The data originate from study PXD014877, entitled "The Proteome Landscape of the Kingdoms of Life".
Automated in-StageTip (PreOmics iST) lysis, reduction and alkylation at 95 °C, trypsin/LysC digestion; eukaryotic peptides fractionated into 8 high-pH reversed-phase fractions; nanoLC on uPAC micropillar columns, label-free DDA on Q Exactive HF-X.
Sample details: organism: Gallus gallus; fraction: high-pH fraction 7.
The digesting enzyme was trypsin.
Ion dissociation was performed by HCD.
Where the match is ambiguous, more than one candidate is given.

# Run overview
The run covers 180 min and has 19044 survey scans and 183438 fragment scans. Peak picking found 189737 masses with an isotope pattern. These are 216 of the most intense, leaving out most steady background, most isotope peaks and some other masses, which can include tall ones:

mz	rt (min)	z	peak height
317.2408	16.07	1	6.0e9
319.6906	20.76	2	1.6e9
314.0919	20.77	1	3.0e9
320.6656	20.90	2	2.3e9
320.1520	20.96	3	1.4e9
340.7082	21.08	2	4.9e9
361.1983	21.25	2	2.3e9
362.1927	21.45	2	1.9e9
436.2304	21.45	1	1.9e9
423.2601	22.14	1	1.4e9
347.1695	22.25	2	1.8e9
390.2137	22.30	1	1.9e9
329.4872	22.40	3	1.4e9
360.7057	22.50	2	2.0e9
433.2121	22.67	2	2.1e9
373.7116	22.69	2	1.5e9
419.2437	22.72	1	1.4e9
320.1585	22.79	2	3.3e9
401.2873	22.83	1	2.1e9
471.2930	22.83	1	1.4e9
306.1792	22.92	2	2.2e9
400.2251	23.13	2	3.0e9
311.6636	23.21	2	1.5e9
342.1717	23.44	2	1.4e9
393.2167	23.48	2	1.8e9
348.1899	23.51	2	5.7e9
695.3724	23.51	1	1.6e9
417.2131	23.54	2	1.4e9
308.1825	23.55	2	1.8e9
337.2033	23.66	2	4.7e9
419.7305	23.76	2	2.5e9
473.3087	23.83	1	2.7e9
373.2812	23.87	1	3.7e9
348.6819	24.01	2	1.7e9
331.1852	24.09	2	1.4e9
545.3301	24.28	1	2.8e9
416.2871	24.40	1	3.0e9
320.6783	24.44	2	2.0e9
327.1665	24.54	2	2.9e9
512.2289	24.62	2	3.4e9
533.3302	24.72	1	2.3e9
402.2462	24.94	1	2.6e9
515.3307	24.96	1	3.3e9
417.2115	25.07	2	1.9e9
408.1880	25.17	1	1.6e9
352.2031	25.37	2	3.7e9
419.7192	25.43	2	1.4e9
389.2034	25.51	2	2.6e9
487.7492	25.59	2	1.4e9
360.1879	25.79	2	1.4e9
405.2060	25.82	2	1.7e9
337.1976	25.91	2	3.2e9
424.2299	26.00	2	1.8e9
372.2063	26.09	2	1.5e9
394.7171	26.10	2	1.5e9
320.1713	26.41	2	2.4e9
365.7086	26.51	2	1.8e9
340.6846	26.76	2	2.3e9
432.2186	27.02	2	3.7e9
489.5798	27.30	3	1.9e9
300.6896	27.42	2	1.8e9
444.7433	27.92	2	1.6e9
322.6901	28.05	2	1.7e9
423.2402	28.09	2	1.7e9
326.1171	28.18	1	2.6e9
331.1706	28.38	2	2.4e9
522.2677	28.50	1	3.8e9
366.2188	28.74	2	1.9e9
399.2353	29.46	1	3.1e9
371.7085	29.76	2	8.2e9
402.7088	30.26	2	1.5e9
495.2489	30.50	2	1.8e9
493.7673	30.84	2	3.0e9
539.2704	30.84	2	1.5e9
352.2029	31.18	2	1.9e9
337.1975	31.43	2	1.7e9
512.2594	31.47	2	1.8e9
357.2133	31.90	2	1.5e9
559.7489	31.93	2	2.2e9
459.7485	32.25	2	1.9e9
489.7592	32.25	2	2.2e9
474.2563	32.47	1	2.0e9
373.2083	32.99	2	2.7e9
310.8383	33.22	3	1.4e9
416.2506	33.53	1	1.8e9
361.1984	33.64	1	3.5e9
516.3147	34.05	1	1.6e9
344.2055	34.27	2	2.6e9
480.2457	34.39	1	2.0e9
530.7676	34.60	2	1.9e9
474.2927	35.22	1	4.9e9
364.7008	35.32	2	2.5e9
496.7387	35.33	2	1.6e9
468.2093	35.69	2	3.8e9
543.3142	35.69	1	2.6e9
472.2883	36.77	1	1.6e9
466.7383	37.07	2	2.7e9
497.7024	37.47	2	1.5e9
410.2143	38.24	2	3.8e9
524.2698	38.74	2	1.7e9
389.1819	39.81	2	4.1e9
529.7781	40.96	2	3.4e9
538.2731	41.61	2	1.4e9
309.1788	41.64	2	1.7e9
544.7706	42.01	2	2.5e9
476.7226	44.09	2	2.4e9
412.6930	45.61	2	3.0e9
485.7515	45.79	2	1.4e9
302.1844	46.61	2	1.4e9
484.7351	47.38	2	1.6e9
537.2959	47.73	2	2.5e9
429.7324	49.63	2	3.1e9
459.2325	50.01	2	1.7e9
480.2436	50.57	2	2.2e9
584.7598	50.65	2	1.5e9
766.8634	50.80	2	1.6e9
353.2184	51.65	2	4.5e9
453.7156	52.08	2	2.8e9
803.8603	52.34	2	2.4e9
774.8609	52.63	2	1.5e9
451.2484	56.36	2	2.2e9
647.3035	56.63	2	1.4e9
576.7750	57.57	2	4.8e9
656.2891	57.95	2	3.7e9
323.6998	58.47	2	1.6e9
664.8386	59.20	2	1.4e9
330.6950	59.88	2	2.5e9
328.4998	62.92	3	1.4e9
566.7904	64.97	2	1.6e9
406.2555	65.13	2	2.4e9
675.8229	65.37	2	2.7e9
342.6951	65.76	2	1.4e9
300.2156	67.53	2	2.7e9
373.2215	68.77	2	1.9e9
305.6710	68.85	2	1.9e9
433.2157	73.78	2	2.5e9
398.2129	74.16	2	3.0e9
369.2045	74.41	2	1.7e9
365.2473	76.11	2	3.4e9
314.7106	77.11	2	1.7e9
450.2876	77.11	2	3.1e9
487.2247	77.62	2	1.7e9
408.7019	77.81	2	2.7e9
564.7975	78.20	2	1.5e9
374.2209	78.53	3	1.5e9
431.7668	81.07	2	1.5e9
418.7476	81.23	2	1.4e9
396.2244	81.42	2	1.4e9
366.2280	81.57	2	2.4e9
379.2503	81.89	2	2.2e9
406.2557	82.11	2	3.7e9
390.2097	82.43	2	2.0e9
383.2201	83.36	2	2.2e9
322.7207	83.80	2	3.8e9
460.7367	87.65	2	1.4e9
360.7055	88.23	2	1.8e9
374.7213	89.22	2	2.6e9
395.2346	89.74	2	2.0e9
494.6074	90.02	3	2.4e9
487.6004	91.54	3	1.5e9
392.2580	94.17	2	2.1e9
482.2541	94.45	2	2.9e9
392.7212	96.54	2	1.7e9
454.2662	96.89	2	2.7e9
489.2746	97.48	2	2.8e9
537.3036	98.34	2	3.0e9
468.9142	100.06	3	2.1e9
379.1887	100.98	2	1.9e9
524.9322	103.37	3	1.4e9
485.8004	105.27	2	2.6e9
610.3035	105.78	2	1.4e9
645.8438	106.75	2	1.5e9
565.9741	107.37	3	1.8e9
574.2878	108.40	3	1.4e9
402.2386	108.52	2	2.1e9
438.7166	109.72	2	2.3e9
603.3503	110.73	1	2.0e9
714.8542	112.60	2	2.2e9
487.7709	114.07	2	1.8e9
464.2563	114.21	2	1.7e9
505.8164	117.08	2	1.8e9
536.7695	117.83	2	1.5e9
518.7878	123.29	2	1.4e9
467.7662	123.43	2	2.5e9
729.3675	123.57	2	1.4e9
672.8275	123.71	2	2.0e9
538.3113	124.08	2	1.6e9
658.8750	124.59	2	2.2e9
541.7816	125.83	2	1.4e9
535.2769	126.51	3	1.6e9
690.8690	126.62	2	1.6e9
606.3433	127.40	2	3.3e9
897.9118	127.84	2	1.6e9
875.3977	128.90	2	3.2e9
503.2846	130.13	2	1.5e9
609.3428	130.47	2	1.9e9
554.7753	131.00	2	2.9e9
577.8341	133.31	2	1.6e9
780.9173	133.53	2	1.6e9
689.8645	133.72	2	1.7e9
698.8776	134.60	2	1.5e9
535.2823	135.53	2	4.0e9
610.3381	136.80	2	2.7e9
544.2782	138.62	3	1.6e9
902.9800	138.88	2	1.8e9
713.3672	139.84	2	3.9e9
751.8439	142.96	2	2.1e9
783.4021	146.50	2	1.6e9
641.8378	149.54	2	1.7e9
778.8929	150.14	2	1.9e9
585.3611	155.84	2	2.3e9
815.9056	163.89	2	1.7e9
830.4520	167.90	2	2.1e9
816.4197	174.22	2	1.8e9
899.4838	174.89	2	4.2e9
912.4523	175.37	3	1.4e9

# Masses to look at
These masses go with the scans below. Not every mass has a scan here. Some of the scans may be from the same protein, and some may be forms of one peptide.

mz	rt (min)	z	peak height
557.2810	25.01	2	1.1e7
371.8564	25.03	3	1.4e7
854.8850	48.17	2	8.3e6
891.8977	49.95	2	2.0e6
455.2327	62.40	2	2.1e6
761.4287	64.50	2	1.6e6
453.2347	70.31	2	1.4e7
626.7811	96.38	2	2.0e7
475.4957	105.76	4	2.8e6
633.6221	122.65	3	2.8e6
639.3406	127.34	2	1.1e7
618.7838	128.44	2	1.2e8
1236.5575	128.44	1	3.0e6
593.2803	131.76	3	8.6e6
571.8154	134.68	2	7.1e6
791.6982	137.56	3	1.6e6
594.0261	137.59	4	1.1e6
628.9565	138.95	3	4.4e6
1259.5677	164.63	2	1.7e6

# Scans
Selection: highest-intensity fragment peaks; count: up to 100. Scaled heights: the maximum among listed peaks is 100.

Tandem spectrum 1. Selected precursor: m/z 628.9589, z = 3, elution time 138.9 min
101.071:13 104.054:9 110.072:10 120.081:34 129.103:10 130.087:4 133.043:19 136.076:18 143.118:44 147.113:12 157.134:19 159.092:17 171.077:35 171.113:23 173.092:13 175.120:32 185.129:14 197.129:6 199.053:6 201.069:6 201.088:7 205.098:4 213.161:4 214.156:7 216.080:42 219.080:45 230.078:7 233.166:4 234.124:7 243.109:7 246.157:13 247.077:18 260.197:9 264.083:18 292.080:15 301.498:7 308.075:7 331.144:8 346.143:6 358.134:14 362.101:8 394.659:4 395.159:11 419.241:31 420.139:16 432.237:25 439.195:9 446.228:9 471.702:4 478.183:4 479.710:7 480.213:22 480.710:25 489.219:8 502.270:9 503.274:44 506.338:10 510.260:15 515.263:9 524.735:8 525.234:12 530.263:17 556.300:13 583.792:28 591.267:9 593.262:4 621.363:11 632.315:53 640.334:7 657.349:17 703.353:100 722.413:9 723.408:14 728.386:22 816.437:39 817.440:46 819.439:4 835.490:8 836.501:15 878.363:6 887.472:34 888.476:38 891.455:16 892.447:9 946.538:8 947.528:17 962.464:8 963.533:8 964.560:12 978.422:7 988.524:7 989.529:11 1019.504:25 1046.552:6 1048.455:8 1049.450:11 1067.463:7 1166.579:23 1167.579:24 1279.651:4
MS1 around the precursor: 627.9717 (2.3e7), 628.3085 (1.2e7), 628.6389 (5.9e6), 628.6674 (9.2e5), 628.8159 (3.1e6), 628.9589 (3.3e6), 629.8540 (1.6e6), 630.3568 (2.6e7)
Candidate: DMDNQIFGAYATHPFR isolated at M+2
ID confidence: high
Identified fragments:
mz,ion
175.120,y1
419.241,y3
556.300,y4
657.349,y5
728.386,y6
891.455,y7
446.228,y7++
1019.504,y9
510.260,y9++
1166.579,y10
583.792,y10++
1279.651,y11
640.334,y11++
247.077,b2
362.101,b3
219.080,a2
358.134,int(DNQ)
101.071,imm(Q)
104.054,imm(M)
110.072,imm(H)
120.081,imm(F)
136.076,imm(Y)
1167.579,y10 13C

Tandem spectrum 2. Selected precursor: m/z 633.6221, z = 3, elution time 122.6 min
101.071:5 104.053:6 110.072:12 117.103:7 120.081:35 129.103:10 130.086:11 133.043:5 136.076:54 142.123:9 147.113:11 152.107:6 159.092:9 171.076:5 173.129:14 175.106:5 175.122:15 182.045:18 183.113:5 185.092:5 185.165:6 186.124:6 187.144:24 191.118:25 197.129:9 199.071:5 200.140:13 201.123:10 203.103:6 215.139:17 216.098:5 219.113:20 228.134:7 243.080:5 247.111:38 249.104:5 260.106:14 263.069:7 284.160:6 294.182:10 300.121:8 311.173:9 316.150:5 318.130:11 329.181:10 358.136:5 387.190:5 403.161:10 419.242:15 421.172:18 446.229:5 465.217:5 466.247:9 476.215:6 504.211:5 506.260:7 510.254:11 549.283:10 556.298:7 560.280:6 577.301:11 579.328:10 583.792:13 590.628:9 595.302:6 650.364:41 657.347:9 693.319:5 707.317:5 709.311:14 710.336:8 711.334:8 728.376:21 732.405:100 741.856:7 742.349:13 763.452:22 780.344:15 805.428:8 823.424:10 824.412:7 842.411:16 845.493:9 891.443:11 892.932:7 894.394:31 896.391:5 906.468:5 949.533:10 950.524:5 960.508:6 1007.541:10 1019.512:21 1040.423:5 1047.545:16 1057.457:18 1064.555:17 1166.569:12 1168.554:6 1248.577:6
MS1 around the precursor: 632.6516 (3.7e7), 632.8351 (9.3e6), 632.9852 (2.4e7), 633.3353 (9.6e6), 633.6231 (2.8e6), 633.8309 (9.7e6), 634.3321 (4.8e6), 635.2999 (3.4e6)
Candidate: DM[Oxidation]DNQIFGAYATHPFR
ID confidence: high
Identified fragments:
mz,ion
175.122,y1
419.242,y3
556.298,y4
657.347,y5
329.181,y5++
728.376,y6
891.443,y7
446.229,y7++
1019.512,y9
510.254,y9++
1166.569,y10
583.792,y10++
263.069,b2
199.071,b2-CH4SO
780.344,b14-H2O++
358.136,int(DNQ)
101.071,imm(Q)
104.053,imm(M)
110.072,imm(H)
120.081,imm(F)
136.076,imm(Y)

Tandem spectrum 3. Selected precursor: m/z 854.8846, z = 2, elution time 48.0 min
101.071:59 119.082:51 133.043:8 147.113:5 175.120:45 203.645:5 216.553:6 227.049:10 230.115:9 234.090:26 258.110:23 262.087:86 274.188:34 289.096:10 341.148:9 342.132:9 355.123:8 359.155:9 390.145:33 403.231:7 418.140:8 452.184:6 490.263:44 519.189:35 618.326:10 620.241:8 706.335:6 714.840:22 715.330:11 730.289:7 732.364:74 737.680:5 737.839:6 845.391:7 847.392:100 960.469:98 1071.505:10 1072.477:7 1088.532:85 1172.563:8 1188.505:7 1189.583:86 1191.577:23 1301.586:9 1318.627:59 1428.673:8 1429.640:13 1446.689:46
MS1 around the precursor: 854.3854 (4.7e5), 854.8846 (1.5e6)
Candidate: TC[Carbamidomethyl]QETQLDNQSEVR isolated at M+1
ID confidence: high
Identified fragments:
mz,ion
175.120,y1
274.188,y2
403.231,y3
490.263,y4
618.326,y5
732.364,y6
847.392,y7
960.469,y8
1088.532,y9
1189.583,y10
1318.627,y11
1446.689,y12
262.087,b2
390.145,b3
519.189,b4
620.241,b5
1071.505,y9-NH3
1172.563,y10-NH3
1428.673,y12-H2O
714.840,y12-H2O++
730.289,b6-H2O
234.090,a2
230.115,int(TQ)
258.110,int(QE)
289.096,int(C[Carbamidomethyl]Q)
341.148,int(QET-H2O)
359.155,int(QET)
418.140,int(C[Carbamidomethyl]QE)
101.071,imm(Q)
133.043,imm(C(cam))

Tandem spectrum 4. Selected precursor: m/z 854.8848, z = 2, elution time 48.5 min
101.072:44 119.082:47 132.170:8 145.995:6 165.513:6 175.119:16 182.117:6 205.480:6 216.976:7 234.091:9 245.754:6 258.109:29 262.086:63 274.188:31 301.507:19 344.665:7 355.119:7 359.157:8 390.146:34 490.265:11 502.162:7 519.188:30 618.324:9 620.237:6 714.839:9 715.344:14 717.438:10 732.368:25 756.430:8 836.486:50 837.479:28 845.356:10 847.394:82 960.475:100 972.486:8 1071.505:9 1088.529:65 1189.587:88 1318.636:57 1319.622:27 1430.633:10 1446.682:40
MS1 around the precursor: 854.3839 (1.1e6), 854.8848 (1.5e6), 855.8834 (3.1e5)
Candidate: TC[Carbamidomethyl]QETQLDNQSEVR isolated at M+1
ID confidence: high
Identified fragments:
mz,ion
175.119,y1
274.188,y2
490.265,y4
618.324,y5
732.368,y6
847.394,y7
960.475,y8
1088.529,y9
1189.587,y10
1318.636,y11
1446.682,y12
262.086,b2
390.146,b3
519.188,b4
620.237,b5
715.344,y6-NH3
1071.505,y9-NH3
714.839,y12-H2O++
502.162,b4-NH3
234.091,a2
258.109,int(QE)
359.157,int(QET)
101.072,imm(Q)

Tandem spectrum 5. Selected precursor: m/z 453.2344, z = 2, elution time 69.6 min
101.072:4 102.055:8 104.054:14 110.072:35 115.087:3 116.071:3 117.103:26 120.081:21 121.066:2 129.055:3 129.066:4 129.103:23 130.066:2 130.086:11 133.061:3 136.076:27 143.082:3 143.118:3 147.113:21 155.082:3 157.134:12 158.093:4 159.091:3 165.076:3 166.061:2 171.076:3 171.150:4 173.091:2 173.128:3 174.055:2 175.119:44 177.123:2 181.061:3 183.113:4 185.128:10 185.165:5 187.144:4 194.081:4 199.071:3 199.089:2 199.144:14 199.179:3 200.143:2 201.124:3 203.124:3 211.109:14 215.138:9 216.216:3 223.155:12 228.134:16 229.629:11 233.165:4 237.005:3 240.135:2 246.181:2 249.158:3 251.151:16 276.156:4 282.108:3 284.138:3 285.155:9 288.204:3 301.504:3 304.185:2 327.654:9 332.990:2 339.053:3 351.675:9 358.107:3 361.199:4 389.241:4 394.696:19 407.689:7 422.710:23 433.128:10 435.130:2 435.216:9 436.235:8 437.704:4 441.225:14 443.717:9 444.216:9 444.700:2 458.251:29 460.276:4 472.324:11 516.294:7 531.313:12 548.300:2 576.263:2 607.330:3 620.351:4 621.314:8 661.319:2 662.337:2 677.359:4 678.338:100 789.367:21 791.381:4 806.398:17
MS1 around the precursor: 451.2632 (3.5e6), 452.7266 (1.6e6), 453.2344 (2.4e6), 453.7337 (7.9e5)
Candidate: VQGYPWR
ID confidence: high
Identified fragments:
mz,ion
175.119,y1
361.199,y2
458.251,y3
621.314,y4
678.338,y5
806.398,y6
228.134,b2
285.155,b3
158.093,y1-NH3
441.225,y3-NH3
789.367,y6-NH3
211.109,b2-NH3
200.143,a2
101.072,imm(Q)
136.076,imm(Y)
159.091,imm(W)

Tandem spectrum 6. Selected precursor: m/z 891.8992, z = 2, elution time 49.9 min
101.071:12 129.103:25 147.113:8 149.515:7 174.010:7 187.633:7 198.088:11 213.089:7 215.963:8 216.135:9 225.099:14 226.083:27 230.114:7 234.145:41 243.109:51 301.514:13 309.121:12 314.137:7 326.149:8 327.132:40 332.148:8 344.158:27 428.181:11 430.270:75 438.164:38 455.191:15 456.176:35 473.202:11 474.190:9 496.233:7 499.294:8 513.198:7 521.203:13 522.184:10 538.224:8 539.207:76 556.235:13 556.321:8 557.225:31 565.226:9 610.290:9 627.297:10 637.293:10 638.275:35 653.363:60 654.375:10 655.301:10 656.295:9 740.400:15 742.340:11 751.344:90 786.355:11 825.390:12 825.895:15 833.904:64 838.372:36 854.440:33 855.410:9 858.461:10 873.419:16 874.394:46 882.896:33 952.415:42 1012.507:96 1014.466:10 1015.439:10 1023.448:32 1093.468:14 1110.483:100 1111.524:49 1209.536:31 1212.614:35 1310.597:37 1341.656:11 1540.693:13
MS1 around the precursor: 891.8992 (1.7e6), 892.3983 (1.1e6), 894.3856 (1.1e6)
Candidate: QNTETVSANSPGS[Phospho]PVSK
ID confidence: high
Identified fragments:
mz,ion
147.113,y1
234.145,y2
430.270,y4
751.344,y7
838.372,y8
952.415,y9
1023.448,y10
1110.483,y11
1310.597,y13
1540.693,y15
243.109,b2
344.158,b3
473.202,b4
129.103,y1-H2O
216.135,y2-H2O
499.294,y5-H3PO4
653.363,y7-H3PO4
740.400,y8-H3PO4
854.440,y9-H3PO4
1012.507,y11-H3PO4
1093.468,y11-NH3
1212.614,y13-H3PO4
1341.656,y14-H3PO4
225.099,b2-H2O
226.083,b2-NH3
326.149,b3-H2O
327.132,b3-NH3
455.191,b4-H2O
456.176,b4-NH3
556.235,b5-H2O
557.225,b5-NH3
655.301,b6-H2O
656.295,b6-NH3
742.340,b7-H2O
1015.439,b10-NH3
101.071,a1
882.896,precursor-H2O++
314.137,int(TET-H2O)
332.148,int(TET)

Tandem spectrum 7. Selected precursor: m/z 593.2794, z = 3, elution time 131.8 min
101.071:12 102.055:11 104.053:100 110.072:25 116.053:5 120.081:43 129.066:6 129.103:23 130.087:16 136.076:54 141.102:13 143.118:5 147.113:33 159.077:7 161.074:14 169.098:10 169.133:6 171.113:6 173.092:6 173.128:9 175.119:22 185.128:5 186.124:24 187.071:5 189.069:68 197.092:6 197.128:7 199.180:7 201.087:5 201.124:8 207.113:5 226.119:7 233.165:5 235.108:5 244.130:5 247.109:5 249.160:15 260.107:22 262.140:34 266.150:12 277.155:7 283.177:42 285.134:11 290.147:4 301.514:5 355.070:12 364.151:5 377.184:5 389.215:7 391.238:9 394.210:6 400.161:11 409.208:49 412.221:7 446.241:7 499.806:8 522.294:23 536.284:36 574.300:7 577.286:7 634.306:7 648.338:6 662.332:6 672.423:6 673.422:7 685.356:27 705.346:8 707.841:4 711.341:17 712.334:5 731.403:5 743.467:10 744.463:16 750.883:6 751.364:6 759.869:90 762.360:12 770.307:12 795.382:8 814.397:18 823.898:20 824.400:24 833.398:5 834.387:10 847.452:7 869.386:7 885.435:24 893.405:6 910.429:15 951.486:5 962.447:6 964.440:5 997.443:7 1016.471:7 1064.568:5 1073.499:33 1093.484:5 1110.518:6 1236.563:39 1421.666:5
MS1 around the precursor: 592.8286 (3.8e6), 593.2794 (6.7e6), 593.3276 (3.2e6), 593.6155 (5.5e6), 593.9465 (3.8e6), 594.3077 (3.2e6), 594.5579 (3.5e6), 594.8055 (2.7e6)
Candidate: MGAPK[Carbamidomethyl]YGMAEYLFDK
ID confidence: fairly high
Identified fragments:
mz,ion
147.113,y1
262.140,y2
409.208,y3
522.294,y4
685.356,y5
814.397,y6
885.435,y7
1016.471,y8
1073.499,y9
1236.563,y10
1421.666,y11
711.341,y11++
759.869,y12++
795.382,y13++
823.898,y14++
189.069,b2
260.107,b3
705.346,b6
762.360,b7
893.405,b8
964.440,b9
1093.484,b10
129.103,y1-H2O
130.087,y1-NH3
244.130,y2-H2O
751.364,y12-NH3++
161.074,a2
101.071,int(GA-CO)
129.066,int(GA)
141.102,int(AP-CO)
169.098,int(AP)
173.092,int(AE-CO)
201.087,int(AE)
226.119,int(GAP)
249.160,int(YL-CO)
277.155,int(YL)
283.177,int(PK[Carbamidomethyl])
364.151,int(AEY)
446.241,int(PK[Carbamidomethyl]Y)
634.306,int(PK[Carbamidomethyl]YGM)
102.055,imm(E)
104.053,imm(M)
120.081,imm(F)
136.076,imm(Y)
824.400,y14++ 13C

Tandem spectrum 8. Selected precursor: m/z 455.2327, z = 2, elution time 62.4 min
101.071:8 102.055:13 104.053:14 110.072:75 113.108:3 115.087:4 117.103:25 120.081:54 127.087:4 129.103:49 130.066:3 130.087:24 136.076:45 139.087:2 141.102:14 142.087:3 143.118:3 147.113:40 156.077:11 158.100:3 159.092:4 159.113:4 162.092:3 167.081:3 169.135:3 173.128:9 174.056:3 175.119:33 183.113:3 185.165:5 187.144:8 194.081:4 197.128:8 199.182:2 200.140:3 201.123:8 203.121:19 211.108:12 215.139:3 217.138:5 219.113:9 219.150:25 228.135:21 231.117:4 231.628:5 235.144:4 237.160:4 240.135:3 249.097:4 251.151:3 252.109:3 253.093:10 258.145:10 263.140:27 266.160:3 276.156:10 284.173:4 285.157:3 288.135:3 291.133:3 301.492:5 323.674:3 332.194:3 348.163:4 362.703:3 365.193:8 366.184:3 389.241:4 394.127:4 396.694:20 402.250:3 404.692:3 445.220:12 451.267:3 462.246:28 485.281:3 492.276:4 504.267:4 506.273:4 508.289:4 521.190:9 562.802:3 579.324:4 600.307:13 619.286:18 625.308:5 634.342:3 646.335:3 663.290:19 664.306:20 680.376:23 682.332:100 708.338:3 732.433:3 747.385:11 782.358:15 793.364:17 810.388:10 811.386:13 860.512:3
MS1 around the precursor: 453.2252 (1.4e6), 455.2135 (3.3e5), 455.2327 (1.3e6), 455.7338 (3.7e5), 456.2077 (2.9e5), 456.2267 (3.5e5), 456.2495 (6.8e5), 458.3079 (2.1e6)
Compared with scan 5, this peptide measures about 4.00 Da heavier. Shared peaks include scan 5's b2, b3 and y1. Shifted by that mass: that scan's y2 to 365.193, y3 to 462.246, y4 to 625.308, y5 to 682.332, y6 to 810.388.
Candidate: VQGYPW[Trp->Kynurenin]R
ID confidence: fairly high
Identified fragments:
mz,ion
175.119,y1
365.193,y2
462.246,y3
625.308,y4
682.332,y5
810.388,y6
228.135,b2
285.157,b3
348.163,y2-NH3
445.220,y3-NH3
793.364,y6-NH3
211.108,b2-NH3
200.140,a2
101.071,imm(Q)
136.076,imm(Y)
159.092,imm(W)

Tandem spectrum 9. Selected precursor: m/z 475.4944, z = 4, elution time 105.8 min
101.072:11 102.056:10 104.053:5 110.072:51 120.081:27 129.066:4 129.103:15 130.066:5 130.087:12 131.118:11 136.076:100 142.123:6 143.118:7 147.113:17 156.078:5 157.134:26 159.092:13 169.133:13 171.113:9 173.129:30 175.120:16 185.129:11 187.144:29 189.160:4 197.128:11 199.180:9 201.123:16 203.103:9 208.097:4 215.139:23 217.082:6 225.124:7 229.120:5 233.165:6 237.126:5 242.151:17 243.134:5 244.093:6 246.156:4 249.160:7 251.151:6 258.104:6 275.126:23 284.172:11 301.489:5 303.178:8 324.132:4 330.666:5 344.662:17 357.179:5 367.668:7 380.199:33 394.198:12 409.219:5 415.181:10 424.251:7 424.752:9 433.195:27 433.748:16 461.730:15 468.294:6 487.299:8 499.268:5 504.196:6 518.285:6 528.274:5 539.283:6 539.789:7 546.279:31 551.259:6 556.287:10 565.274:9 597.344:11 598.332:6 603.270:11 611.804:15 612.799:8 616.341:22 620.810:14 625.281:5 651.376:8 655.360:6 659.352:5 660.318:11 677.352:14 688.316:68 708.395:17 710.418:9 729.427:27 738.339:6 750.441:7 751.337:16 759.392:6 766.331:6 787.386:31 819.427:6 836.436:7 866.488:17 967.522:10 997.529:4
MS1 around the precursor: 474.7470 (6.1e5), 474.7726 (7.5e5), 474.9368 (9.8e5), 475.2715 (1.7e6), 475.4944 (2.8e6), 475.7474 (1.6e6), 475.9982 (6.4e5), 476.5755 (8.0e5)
Candidate: HHSALLENMHIEQLAR
ID confidence: fairly high
Identified fragments:
mz,ion
175.120,y1
246.156,y2
487.299,y4
616.341,y5
729.427,y6
866.488,y7
433.748,y7++
997.529,y8
499.268,y8++
556.287,y9++
620.810,y10++
677.352,y11++
275.126,b2
433.195,b4
546.279,b5
301.489,b8+++
598.332,y5-H2O
611.804,y10-H2O++
415.181,b4-H2O
208.097,b4-H2O++
528.274,b5-H2O
518.285,a5
357.179,int(LEN)
409.219,int(HSAL)
101.072,imm(Q)
102.056,imm(E)
104.053,imm(M)
110.072,imm(H)

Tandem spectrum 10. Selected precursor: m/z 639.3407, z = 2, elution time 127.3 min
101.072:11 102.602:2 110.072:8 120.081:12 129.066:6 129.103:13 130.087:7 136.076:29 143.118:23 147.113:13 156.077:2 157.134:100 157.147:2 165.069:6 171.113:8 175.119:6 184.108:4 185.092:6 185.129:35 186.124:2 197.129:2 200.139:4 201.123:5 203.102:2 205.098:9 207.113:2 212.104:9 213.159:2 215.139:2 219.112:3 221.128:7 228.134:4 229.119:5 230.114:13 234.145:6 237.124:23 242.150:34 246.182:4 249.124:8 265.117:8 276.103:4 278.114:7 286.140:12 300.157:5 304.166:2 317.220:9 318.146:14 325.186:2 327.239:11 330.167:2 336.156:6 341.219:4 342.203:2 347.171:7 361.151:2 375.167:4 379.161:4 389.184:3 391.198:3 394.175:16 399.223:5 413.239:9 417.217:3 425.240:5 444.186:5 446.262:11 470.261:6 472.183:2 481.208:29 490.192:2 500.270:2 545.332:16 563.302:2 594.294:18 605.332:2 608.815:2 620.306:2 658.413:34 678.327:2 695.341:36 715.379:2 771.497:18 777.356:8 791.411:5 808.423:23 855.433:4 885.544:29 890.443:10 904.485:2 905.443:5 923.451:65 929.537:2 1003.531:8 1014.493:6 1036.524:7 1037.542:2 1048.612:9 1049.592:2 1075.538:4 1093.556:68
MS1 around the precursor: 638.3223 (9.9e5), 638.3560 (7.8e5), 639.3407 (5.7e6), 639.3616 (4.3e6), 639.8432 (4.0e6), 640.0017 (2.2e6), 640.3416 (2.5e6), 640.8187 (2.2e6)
Candidate: AIGIDLTLSC[Carbamidomethyl]SK
ID confidence: high
Identified fragments:
mz,ion
147.113,y1
234.145,y2
394.175,y3
481.208,y4
594.294,y5
695.341,y6
808.423,y7
923.451,y8
1093.556,y10
185.129,b2
242.150,b3
470.261,b5
129.103,y1-H2O
130.087,y1-NH3
905.443,y8-H2O
1075.538,y10-H2O
157.134,a2
143.118,int(IG-CO)
171.113,int(IG)
197.129,int(LT-H2O)
201.123,int(LS)
215.139,int(LT)
229.119,int(ID)
286.140,int(GID)
330.167,int(DLT)
342.203,int(IDL)
399.223,int(IGID)
Likely also present: GATYNIIVEAVK/2 at m/z 639.36, with b2 129.066, b3 230.114, y2 246.182, y3 317.220, y4 446.262, y5 545.332, b6 620.306, y6 658.413, y7 771.497, y8 885.544

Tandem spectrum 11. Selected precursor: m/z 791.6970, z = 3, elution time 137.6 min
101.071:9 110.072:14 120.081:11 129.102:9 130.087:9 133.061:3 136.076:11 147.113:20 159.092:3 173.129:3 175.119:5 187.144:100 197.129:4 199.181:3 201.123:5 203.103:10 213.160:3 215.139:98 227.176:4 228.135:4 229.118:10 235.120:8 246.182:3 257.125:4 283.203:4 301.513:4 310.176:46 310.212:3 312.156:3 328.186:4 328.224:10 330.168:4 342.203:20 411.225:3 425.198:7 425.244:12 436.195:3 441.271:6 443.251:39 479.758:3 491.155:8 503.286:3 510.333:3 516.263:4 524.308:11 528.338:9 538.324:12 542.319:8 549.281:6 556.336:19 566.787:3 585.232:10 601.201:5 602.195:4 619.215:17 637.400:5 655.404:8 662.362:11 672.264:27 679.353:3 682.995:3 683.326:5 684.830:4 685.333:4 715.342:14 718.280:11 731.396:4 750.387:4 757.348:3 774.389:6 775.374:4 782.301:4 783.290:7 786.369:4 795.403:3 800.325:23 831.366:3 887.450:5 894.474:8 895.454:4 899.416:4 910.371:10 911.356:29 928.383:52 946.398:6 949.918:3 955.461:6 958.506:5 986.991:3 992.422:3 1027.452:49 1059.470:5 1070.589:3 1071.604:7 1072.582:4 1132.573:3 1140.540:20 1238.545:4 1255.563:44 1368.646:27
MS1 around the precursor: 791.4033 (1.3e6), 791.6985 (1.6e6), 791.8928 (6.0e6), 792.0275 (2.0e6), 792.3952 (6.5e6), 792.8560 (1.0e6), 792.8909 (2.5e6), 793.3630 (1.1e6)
Candidate: NDPHLC[Carbamidomethyl]DFIETHYLDEQVK
ID confidence: fairly high
Identified fragments:
mz,ion
147.113,y1
246.182,y2
503.286,y4
731.396,y6
894.474,y7
516.263,y8++
1132.573,y9
566.787,y9++
955.461,y15++
682.995,y16+++
715.342,y17+++
129.102,y1-H2O
130.087,y1-NH3
101.071,imm(Q)
110.072,imm(H)
120.081,imm(F)
136.076,imm(Y)
683.326,y16+++ 13C

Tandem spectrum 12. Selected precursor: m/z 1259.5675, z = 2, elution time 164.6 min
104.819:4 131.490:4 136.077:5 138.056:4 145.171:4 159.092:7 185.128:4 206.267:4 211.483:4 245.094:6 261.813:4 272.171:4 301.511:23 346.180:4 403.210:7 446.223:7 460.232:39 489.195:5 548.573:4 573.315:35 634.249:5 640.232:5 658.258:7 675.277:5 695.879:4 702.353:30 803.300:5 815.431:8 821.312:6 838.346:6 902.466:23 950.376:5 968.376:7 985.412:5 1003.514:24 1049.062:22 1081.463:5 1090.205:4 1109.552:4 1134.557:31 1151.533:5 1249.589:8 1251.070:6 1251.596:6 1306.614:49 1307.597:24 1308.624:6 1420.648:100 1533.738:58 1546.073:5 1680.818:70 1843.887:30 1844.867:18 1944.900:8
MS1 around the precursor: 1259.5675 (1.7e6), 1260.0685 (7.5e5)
Candidate: WSGENTYFINGDMTSLELGGGGGR
ID confidence: high
Identified fragments:
mz,ion
346.180,y4
403.210,y5
460.232,y6
573.315,y7
702.353,y8
815.431,y9
902.466,y10
1003.514,y11
1134.557,y12
1249.589,y13
1306.614,y14
1420.648,y15
1533.738,y16
1680.818,y17
1843.887,y18
1944.900,y19
675.277,b6
838.346,b7
985.412,b8
658.258,b6-NH3
821.312,b7-NH3
968.376,b8-NH3
1081.463,b9-NH3
1251.070,precursor-NH3++
136.077,imm(Y)
159.092,imm(W)

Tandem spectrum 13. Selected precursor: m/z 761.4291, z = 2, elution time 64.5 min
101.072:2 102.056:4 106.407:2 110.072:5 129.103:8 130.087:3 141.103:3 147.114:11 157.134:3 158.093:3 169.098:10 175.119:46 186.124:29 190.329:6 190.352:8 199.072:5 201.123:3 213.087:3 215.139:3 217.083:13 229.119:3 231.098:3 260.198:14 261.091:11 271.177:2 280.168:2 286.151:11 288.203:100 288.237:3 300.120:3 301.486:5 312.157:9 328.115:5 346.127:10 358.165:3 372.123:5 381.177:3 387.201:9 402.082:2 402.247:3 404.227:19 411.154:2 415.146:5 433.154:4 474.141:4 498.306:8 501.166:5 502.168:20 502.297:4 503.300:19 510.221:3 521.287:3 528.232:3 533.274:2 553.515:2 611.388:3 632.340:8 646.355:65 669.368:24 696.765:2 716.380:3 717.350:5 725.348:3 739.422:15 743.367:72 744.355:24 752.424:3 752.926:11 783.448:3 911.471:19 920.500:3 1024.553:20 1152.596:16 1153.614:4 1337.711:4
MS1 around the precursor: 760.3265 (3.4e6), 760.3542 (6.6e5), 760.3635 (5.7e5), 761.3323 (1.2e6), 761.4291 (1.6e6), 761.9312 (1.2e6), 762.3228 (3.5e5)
Candidate: AIK[Carbamidomethyl]QLGDHVTNLR
ID confidence: medium
Identified fragments:
mz,ion
175.119,y1
288.203,y2
402.247,y3
503.300,y4
739.422,y6
911.471,y8
1024.553,y9
669.368,y11++
498.306,b4
611.388,b5
920.500,b8
158.093,y1-NH3
271.177,y2-NH3
157.134,a2
752.424,precursor-H2O++
101.072,imm(Q)
110.072,imm(H)

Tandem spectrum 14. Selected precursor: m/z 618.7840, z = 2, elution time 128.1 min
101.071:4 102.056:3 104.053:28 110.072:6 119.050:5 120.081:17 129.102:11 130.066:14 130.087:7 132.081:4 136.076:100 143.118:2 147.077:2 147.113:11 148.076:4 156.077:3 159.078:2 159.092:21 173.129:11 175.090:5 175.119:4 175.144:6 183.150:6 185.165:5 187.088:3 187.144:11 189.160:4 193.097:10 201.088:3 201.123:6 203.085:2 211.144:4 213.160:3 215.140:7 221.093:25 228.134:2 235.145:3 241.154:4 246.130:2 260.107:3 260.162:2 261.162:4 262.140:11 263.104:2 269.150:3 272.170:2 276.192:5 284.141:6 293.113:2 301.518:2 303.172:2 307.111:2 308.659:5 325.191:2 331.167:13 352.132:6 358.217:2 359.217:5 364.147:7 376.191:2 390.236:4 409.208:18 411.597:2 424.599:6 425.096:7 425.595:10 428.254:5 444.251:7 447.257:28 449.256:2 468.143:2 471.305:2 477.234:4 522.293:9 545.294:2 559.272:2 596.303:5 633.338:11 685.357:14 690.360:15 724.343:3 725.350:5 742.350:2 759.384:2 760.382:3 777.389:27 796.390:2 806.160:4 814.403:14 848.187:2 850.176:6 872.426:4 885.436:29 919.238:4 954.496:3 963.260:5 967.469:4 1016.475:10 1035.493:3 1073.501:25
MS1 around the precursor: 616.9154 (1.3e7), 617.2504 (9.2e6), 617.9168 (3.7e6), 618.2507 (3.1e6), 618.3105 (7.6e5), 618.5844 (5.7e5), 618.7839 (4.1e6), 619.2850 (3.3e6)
Compared with scan 7, the neutral mass is about 541.26 Da lighter. Shared peaks include that scan's y2, y3, y4, y5, y6, y7, y8 and y9. Shifted by that mass: that scan's b7 to 221.093 (b2 here).
Candidate: YGMAEYLFDK
ID confidence: high
Identified fragments:
mz,ion
147.113,y1
262.140,y2
409.208,y3
522.293,y4
685.357,y5
814.403,y6
885.436,y7
1016.475,y8
1073.501,y9
221.093,b2
352.132,b3
129.102,y1-H2O
130.087,y1-NH3
796.390,y6-H2O
193.097,a2
175.090,int(MA-CO)
201.088,int(AE)
203.085,int(MA)
260.107,int(GMA)
261.162,int(LF)
263.104,int(FD)
293.113,int(EY)
477.234,int(AEYL)
102.056,imm(E)
104.053,imm(M)
120.081,imm(F)
136.076,imm(Y)

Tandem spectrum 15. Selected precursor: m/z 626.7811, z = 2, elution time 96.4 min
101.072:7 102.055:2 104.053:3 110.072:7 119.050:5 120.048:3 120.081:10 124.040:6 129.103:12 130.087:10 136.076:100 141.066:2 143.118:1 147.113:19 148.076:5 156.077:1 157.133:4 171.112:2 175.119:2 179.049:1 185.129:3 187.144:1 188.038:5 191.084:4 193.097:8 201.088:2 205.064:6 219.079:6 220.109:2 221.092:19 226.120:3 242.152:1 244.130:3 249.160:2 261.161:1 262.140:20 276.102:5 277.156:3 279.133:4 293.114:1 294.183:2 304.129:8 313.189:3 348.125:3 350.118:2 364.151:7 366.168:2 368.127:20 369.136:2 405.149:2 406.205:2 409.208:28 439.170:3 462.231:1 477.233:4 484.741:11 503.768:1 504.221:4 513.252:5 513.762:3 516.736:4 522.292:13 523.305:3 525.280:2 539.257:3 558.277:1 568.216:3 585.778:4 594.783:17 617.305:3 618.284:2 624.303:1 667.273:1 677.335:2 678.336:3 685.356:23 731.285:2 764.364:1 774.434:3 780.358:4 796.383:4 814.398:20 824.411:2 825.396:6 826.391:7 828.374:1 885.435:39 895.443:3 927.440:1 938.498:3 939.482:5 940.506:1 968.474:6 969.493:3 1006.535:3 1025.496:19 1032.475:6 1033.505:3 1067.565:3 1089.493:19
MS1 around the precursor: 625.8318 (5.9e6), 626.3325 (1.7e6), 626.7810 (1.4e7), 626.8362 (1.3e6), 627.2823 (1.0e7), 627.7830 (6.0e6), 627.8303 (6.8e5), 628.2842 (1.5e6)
Compared with scan 14, the neutral mass is about 15.99 Da heavier. Recurring here: that scan's b2, y1, y2, y3, y4, y5, y6 and y7. Moved by the same mass: scan 14's b3 to 368.127, y8 to 1032.475, y9 to 1089.493.
Candidate: YGM[Oxidation]AEYLFDK
ID confidence: high
Identified fragments:
mz,ion
147.113,y1
262.140,y2
409.208,y3
522.292,y4
685.356,y5
814.398,y6
885.435,y7
1032.475,y8
516.736,y8++
1089.493,y9
221.092,b2
368.127,b3
129.103,y1-H2O
130.087,y1-NH3
244.130,y2-H2O
796.383,y6-H2O
968.474,y8-CH4SO
484.741,y8-CH4SO++
1025.496,y9-CH4SO
304.129,b3-CH4SO
350.118,b3-H2O
667.273,b6-CH4SO
780.358,b7-CH4SO
193.097,a2
594.783,precursor-CH4SO++
191.084,int(M[Oxidation]A-CO)
201.088,int(AE)
205.064,int(GM[Oxidation])
219.079,int(M[Oxidation]A)
249.160,int(YL-CO)
261.161,int(LF)
276.102,int(GM[Oxidation]A)
277.156,int(YL)
293.114,int(EY)
348.125,int(M[Oxidation]AE)
364.151,int(AEY)
477.233,int(AEYL)
102.055,imm(E)
104.053,imm(M)
120.081,imm(F)
136.076,imm(Y)

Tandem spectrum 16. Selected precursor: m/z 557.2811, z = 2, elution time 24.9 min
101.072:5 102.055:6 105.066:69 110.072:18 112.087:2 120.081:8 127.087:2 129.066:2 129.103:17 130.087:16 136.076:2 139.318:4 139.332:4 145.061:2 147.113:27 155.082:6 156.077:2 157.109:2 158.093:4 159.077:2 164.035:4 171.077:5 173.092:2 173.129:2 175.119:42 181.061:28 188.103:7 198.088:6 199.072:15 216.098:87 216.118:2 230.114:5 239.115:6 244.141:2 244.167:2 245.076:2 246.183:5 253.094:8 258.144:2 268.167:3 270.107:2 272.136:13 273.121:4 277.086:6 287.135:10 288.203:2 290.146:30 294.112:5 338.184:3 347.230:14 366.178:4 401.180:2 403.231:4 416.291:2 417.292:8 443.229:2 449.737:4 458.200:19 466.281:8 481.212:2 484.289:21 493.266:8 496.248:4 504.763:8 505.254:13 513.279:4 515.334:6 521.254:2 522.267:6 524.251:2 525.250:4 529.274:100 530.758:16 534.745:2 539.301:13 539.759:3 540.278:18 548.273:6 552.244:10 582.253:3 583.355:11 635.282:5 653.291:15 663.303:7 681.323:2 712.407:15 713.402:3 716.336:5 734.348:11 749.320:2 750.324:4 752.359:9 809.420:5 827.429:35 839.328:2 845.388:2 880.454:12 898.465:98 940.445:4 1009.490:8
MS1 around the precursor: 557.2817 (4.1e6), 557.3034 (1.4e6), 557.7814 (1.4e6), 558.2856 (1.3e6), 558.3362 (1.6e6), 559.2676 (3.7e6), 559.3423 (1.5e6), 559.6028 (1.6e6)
Candidate: SQADEVHTVK
ID confidence: high
Identified fragments:
mz,ion
147.113,y1
246.183,y2
347.230,y3
484.289,y4
583.355,y5
712.407,y6
827.429,y7
898.465,y8
449.737,y8++
216.098,b2
287.135,b3
129.103,y1-H2O
130.087,y1-NH3
466.281,y4-H2O
809.420,y7-H2O
880.454,y8-H2O
1009.490,y9-NH3
504.763,y9-H2O++
505.254,y9-NH3++
198.088,b2-H2O
199.072,b2-NH3
270.107,b3-NH3
749.320,b7-H2O
188.103,a2
548.273,precursor-H2O++
239.115,int(HT)
245.076,int(DE)
338.184,int(VHT)
366.178,int(EVH)
101.072,imm(Q)
102.055,imm(E)
110.072,imm(H)

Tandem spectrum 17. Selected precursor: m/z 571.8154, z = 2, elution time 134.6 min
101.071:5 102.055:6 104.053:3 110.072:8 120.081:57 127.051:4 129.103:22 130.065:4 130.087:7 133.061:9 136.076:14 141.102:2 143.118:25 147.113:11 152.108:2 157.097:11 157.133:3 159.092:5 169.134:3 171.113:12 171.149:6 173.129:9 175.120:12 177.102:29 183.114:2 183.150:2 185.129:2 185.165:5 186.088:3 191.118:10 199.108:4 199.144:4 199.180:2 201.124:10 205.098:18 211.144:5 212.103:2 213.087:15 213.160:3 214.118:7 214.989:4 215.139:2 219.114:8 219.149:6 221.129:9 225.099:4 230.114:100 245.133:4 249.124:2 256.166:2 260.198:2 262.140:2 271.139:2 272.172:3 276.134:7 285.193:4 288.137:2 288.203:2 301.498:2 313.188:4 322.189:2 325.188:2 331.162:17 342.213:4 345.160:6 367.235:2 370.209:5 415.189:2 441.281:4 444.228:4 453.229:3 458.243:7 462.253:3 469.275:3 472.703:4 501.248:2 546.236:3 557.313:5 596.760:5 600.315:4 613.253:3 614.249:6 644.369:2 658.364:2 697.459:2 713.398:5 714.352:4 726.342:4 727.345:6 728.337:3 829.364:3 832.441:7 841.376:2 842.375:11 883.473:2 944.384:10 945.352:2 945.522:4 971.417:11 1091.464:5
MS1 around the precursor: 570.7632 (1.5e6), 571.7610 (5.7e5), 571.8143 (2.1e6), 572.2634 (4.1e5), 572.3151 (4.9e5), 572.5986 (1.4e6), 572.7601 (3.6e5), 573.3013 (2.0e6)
Candidate: GVVGGVMIVTPN
ID confidence: high
Identified fragments:
mz,ion
133.061,y1
230.114,y2
331.162,y3
157.097,b2
256.166,b3
313.188,b4
370.209,b5
469.275,b6
600.315,b7
713.398,b8
212.103,y2-H2O
213.087,y2-NH3
129.103,a2
285.193,a4
342.213,a5
441.281,a6
214.118,int(VGG)
288.137,int(GVM)
345.160,int(GGVM)
104.053,imm(M)

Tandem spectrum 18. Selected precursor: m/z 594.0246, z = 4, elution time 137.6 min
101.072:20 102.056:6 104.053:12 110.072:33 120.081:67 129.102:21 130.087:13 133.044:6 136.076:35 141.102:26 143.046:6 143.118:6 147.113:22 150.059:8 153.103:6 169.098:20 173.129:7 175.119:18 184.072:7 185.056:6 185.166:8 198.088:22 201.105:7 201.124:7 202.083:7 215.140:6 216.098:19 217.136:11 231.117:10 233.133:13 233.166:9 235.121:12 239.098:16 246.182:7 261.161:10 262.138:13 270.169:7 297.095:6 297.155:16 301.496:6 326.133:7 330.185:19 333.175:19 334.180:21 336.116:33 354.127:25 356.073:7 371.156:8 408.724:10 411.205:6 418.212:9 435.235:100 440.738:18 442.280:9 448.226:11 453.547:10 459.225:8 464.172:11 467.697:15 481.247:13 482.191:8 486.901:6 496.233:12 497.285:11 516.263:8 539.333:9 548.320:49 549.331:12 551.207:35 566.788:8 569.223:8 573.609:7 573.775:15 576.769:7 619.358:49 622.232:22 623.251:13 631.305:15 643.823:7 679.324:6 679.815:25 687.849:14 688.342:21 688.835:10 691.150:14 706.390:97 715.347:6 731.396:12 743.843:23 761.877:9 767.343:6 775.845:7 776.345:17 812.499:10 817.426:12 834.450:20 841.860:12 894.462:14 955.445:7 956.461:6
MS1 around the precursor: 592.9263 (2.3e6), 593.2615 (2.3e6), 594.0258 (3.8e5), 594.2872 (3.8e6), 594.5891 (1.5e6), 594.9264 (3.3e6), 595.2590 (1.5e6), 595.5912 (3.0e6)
Same neutral mass as scan 11, in a different charge state and at about the same time. Shared peaks include that scan's y1, y2, y6, y7, y8++, y9++, y15++ and y17+++.
Candidate: NDPHLC[Carbamidomethyl]DFIETHYLDEQVK
ID confidence: high
Identified fragments:
mz,ion
147.113,y1
246.182,y2
731.396,y6
894.462,y7
516.263,y8++
566.788,y9++
631.305,y10++
687.849,y11++
955.445,y15++
715.347,y17+++
129.102,y1-H2O
130.087,y1-NH3
202.083,a2
101.072,imm(Q)
102.056,imm(E)
110.072,imm(H)
120.081,imm(F)
133.044,imm(C(cam))
136.076,imm(Y)

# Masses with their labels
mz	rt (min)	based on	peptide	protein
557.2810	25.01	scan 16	SQADEVHTVK	NCOA7
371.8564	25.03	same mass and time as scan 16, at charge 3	SQADEVHTVK	NCOA7
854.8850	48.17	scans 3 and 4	TC[Carbamidomethyl]QETQLDNQSEVR isolated at M+1	NCOA7
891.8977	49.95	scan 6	QNTETVSANSPGS[Phospho]PVSK	NCOA7
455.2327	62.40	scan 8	VQGYPW[Trp->Kynurenin]R	NCOA7
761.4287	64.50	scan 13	AIK[Carbamidomethyl]QLGDHVTNLR (uncertain)	FTH, if the peptide is right
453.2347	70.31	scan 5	VQGYPWR	NCOA7
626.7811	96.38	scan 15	YGM[Oxidation]AEYLFDK	FTH (or a close relative)
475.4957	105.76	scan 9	HHSALLENMHIEQLAR	NCOA7
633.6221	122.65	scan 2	DM[Oxidation]DNQIFGAYATHPFR	NCOA7
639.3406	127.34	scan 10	AIGIDLTLSC[Carbamidomethyl]SK	NCOA7
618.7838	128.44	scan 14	YGMAEYLFDK	FTH (or a close relative)
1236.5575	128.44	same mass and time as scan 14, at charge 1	YGMAEYLFDK	FTH (or a close relative)
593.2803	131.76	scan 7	MGAPK[Carbamidomethyl]YGMAEYLFDK	FTH
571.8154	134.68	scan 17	GVVGGVMIVTPN	NCOA7
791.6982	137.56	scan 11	NDPHLC[Carbamidomethyl]DFIETHYLDEQVK	FTH
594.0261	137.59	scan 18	NDPHLC[Carbamidomethyl]DFIETHYLDEQVK	FTH
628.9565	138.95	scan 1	DMDNQIFGAYATHPFR isolated at M+2	NCOA7
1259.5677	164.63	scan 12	WSGENTYFINGDMTSLELGGGGGR	NCOA7

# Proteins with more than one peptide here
- Scans 1, 2, 3, 4, 5, 6, 8, 9, 10, 12, 16 and 17: 9 peptides of Nuclear receptor coactivator 7 (NCOA7, Q5ZMS4). These scans cover residues 26-42, 241-252, 567-588, 631-644, 743-758, 764-770, 802-817 and 842-865 of its 907 residues.
- Scans 7, 11, 14, 15 and 18: 3 peptides of Ferritin heavy chain (FTH, P08267). These scans cover residues 125-143 and 158-172 of its 180 residues. 1 of the peptides could also come from a close relative. Scan 13 may belong here too.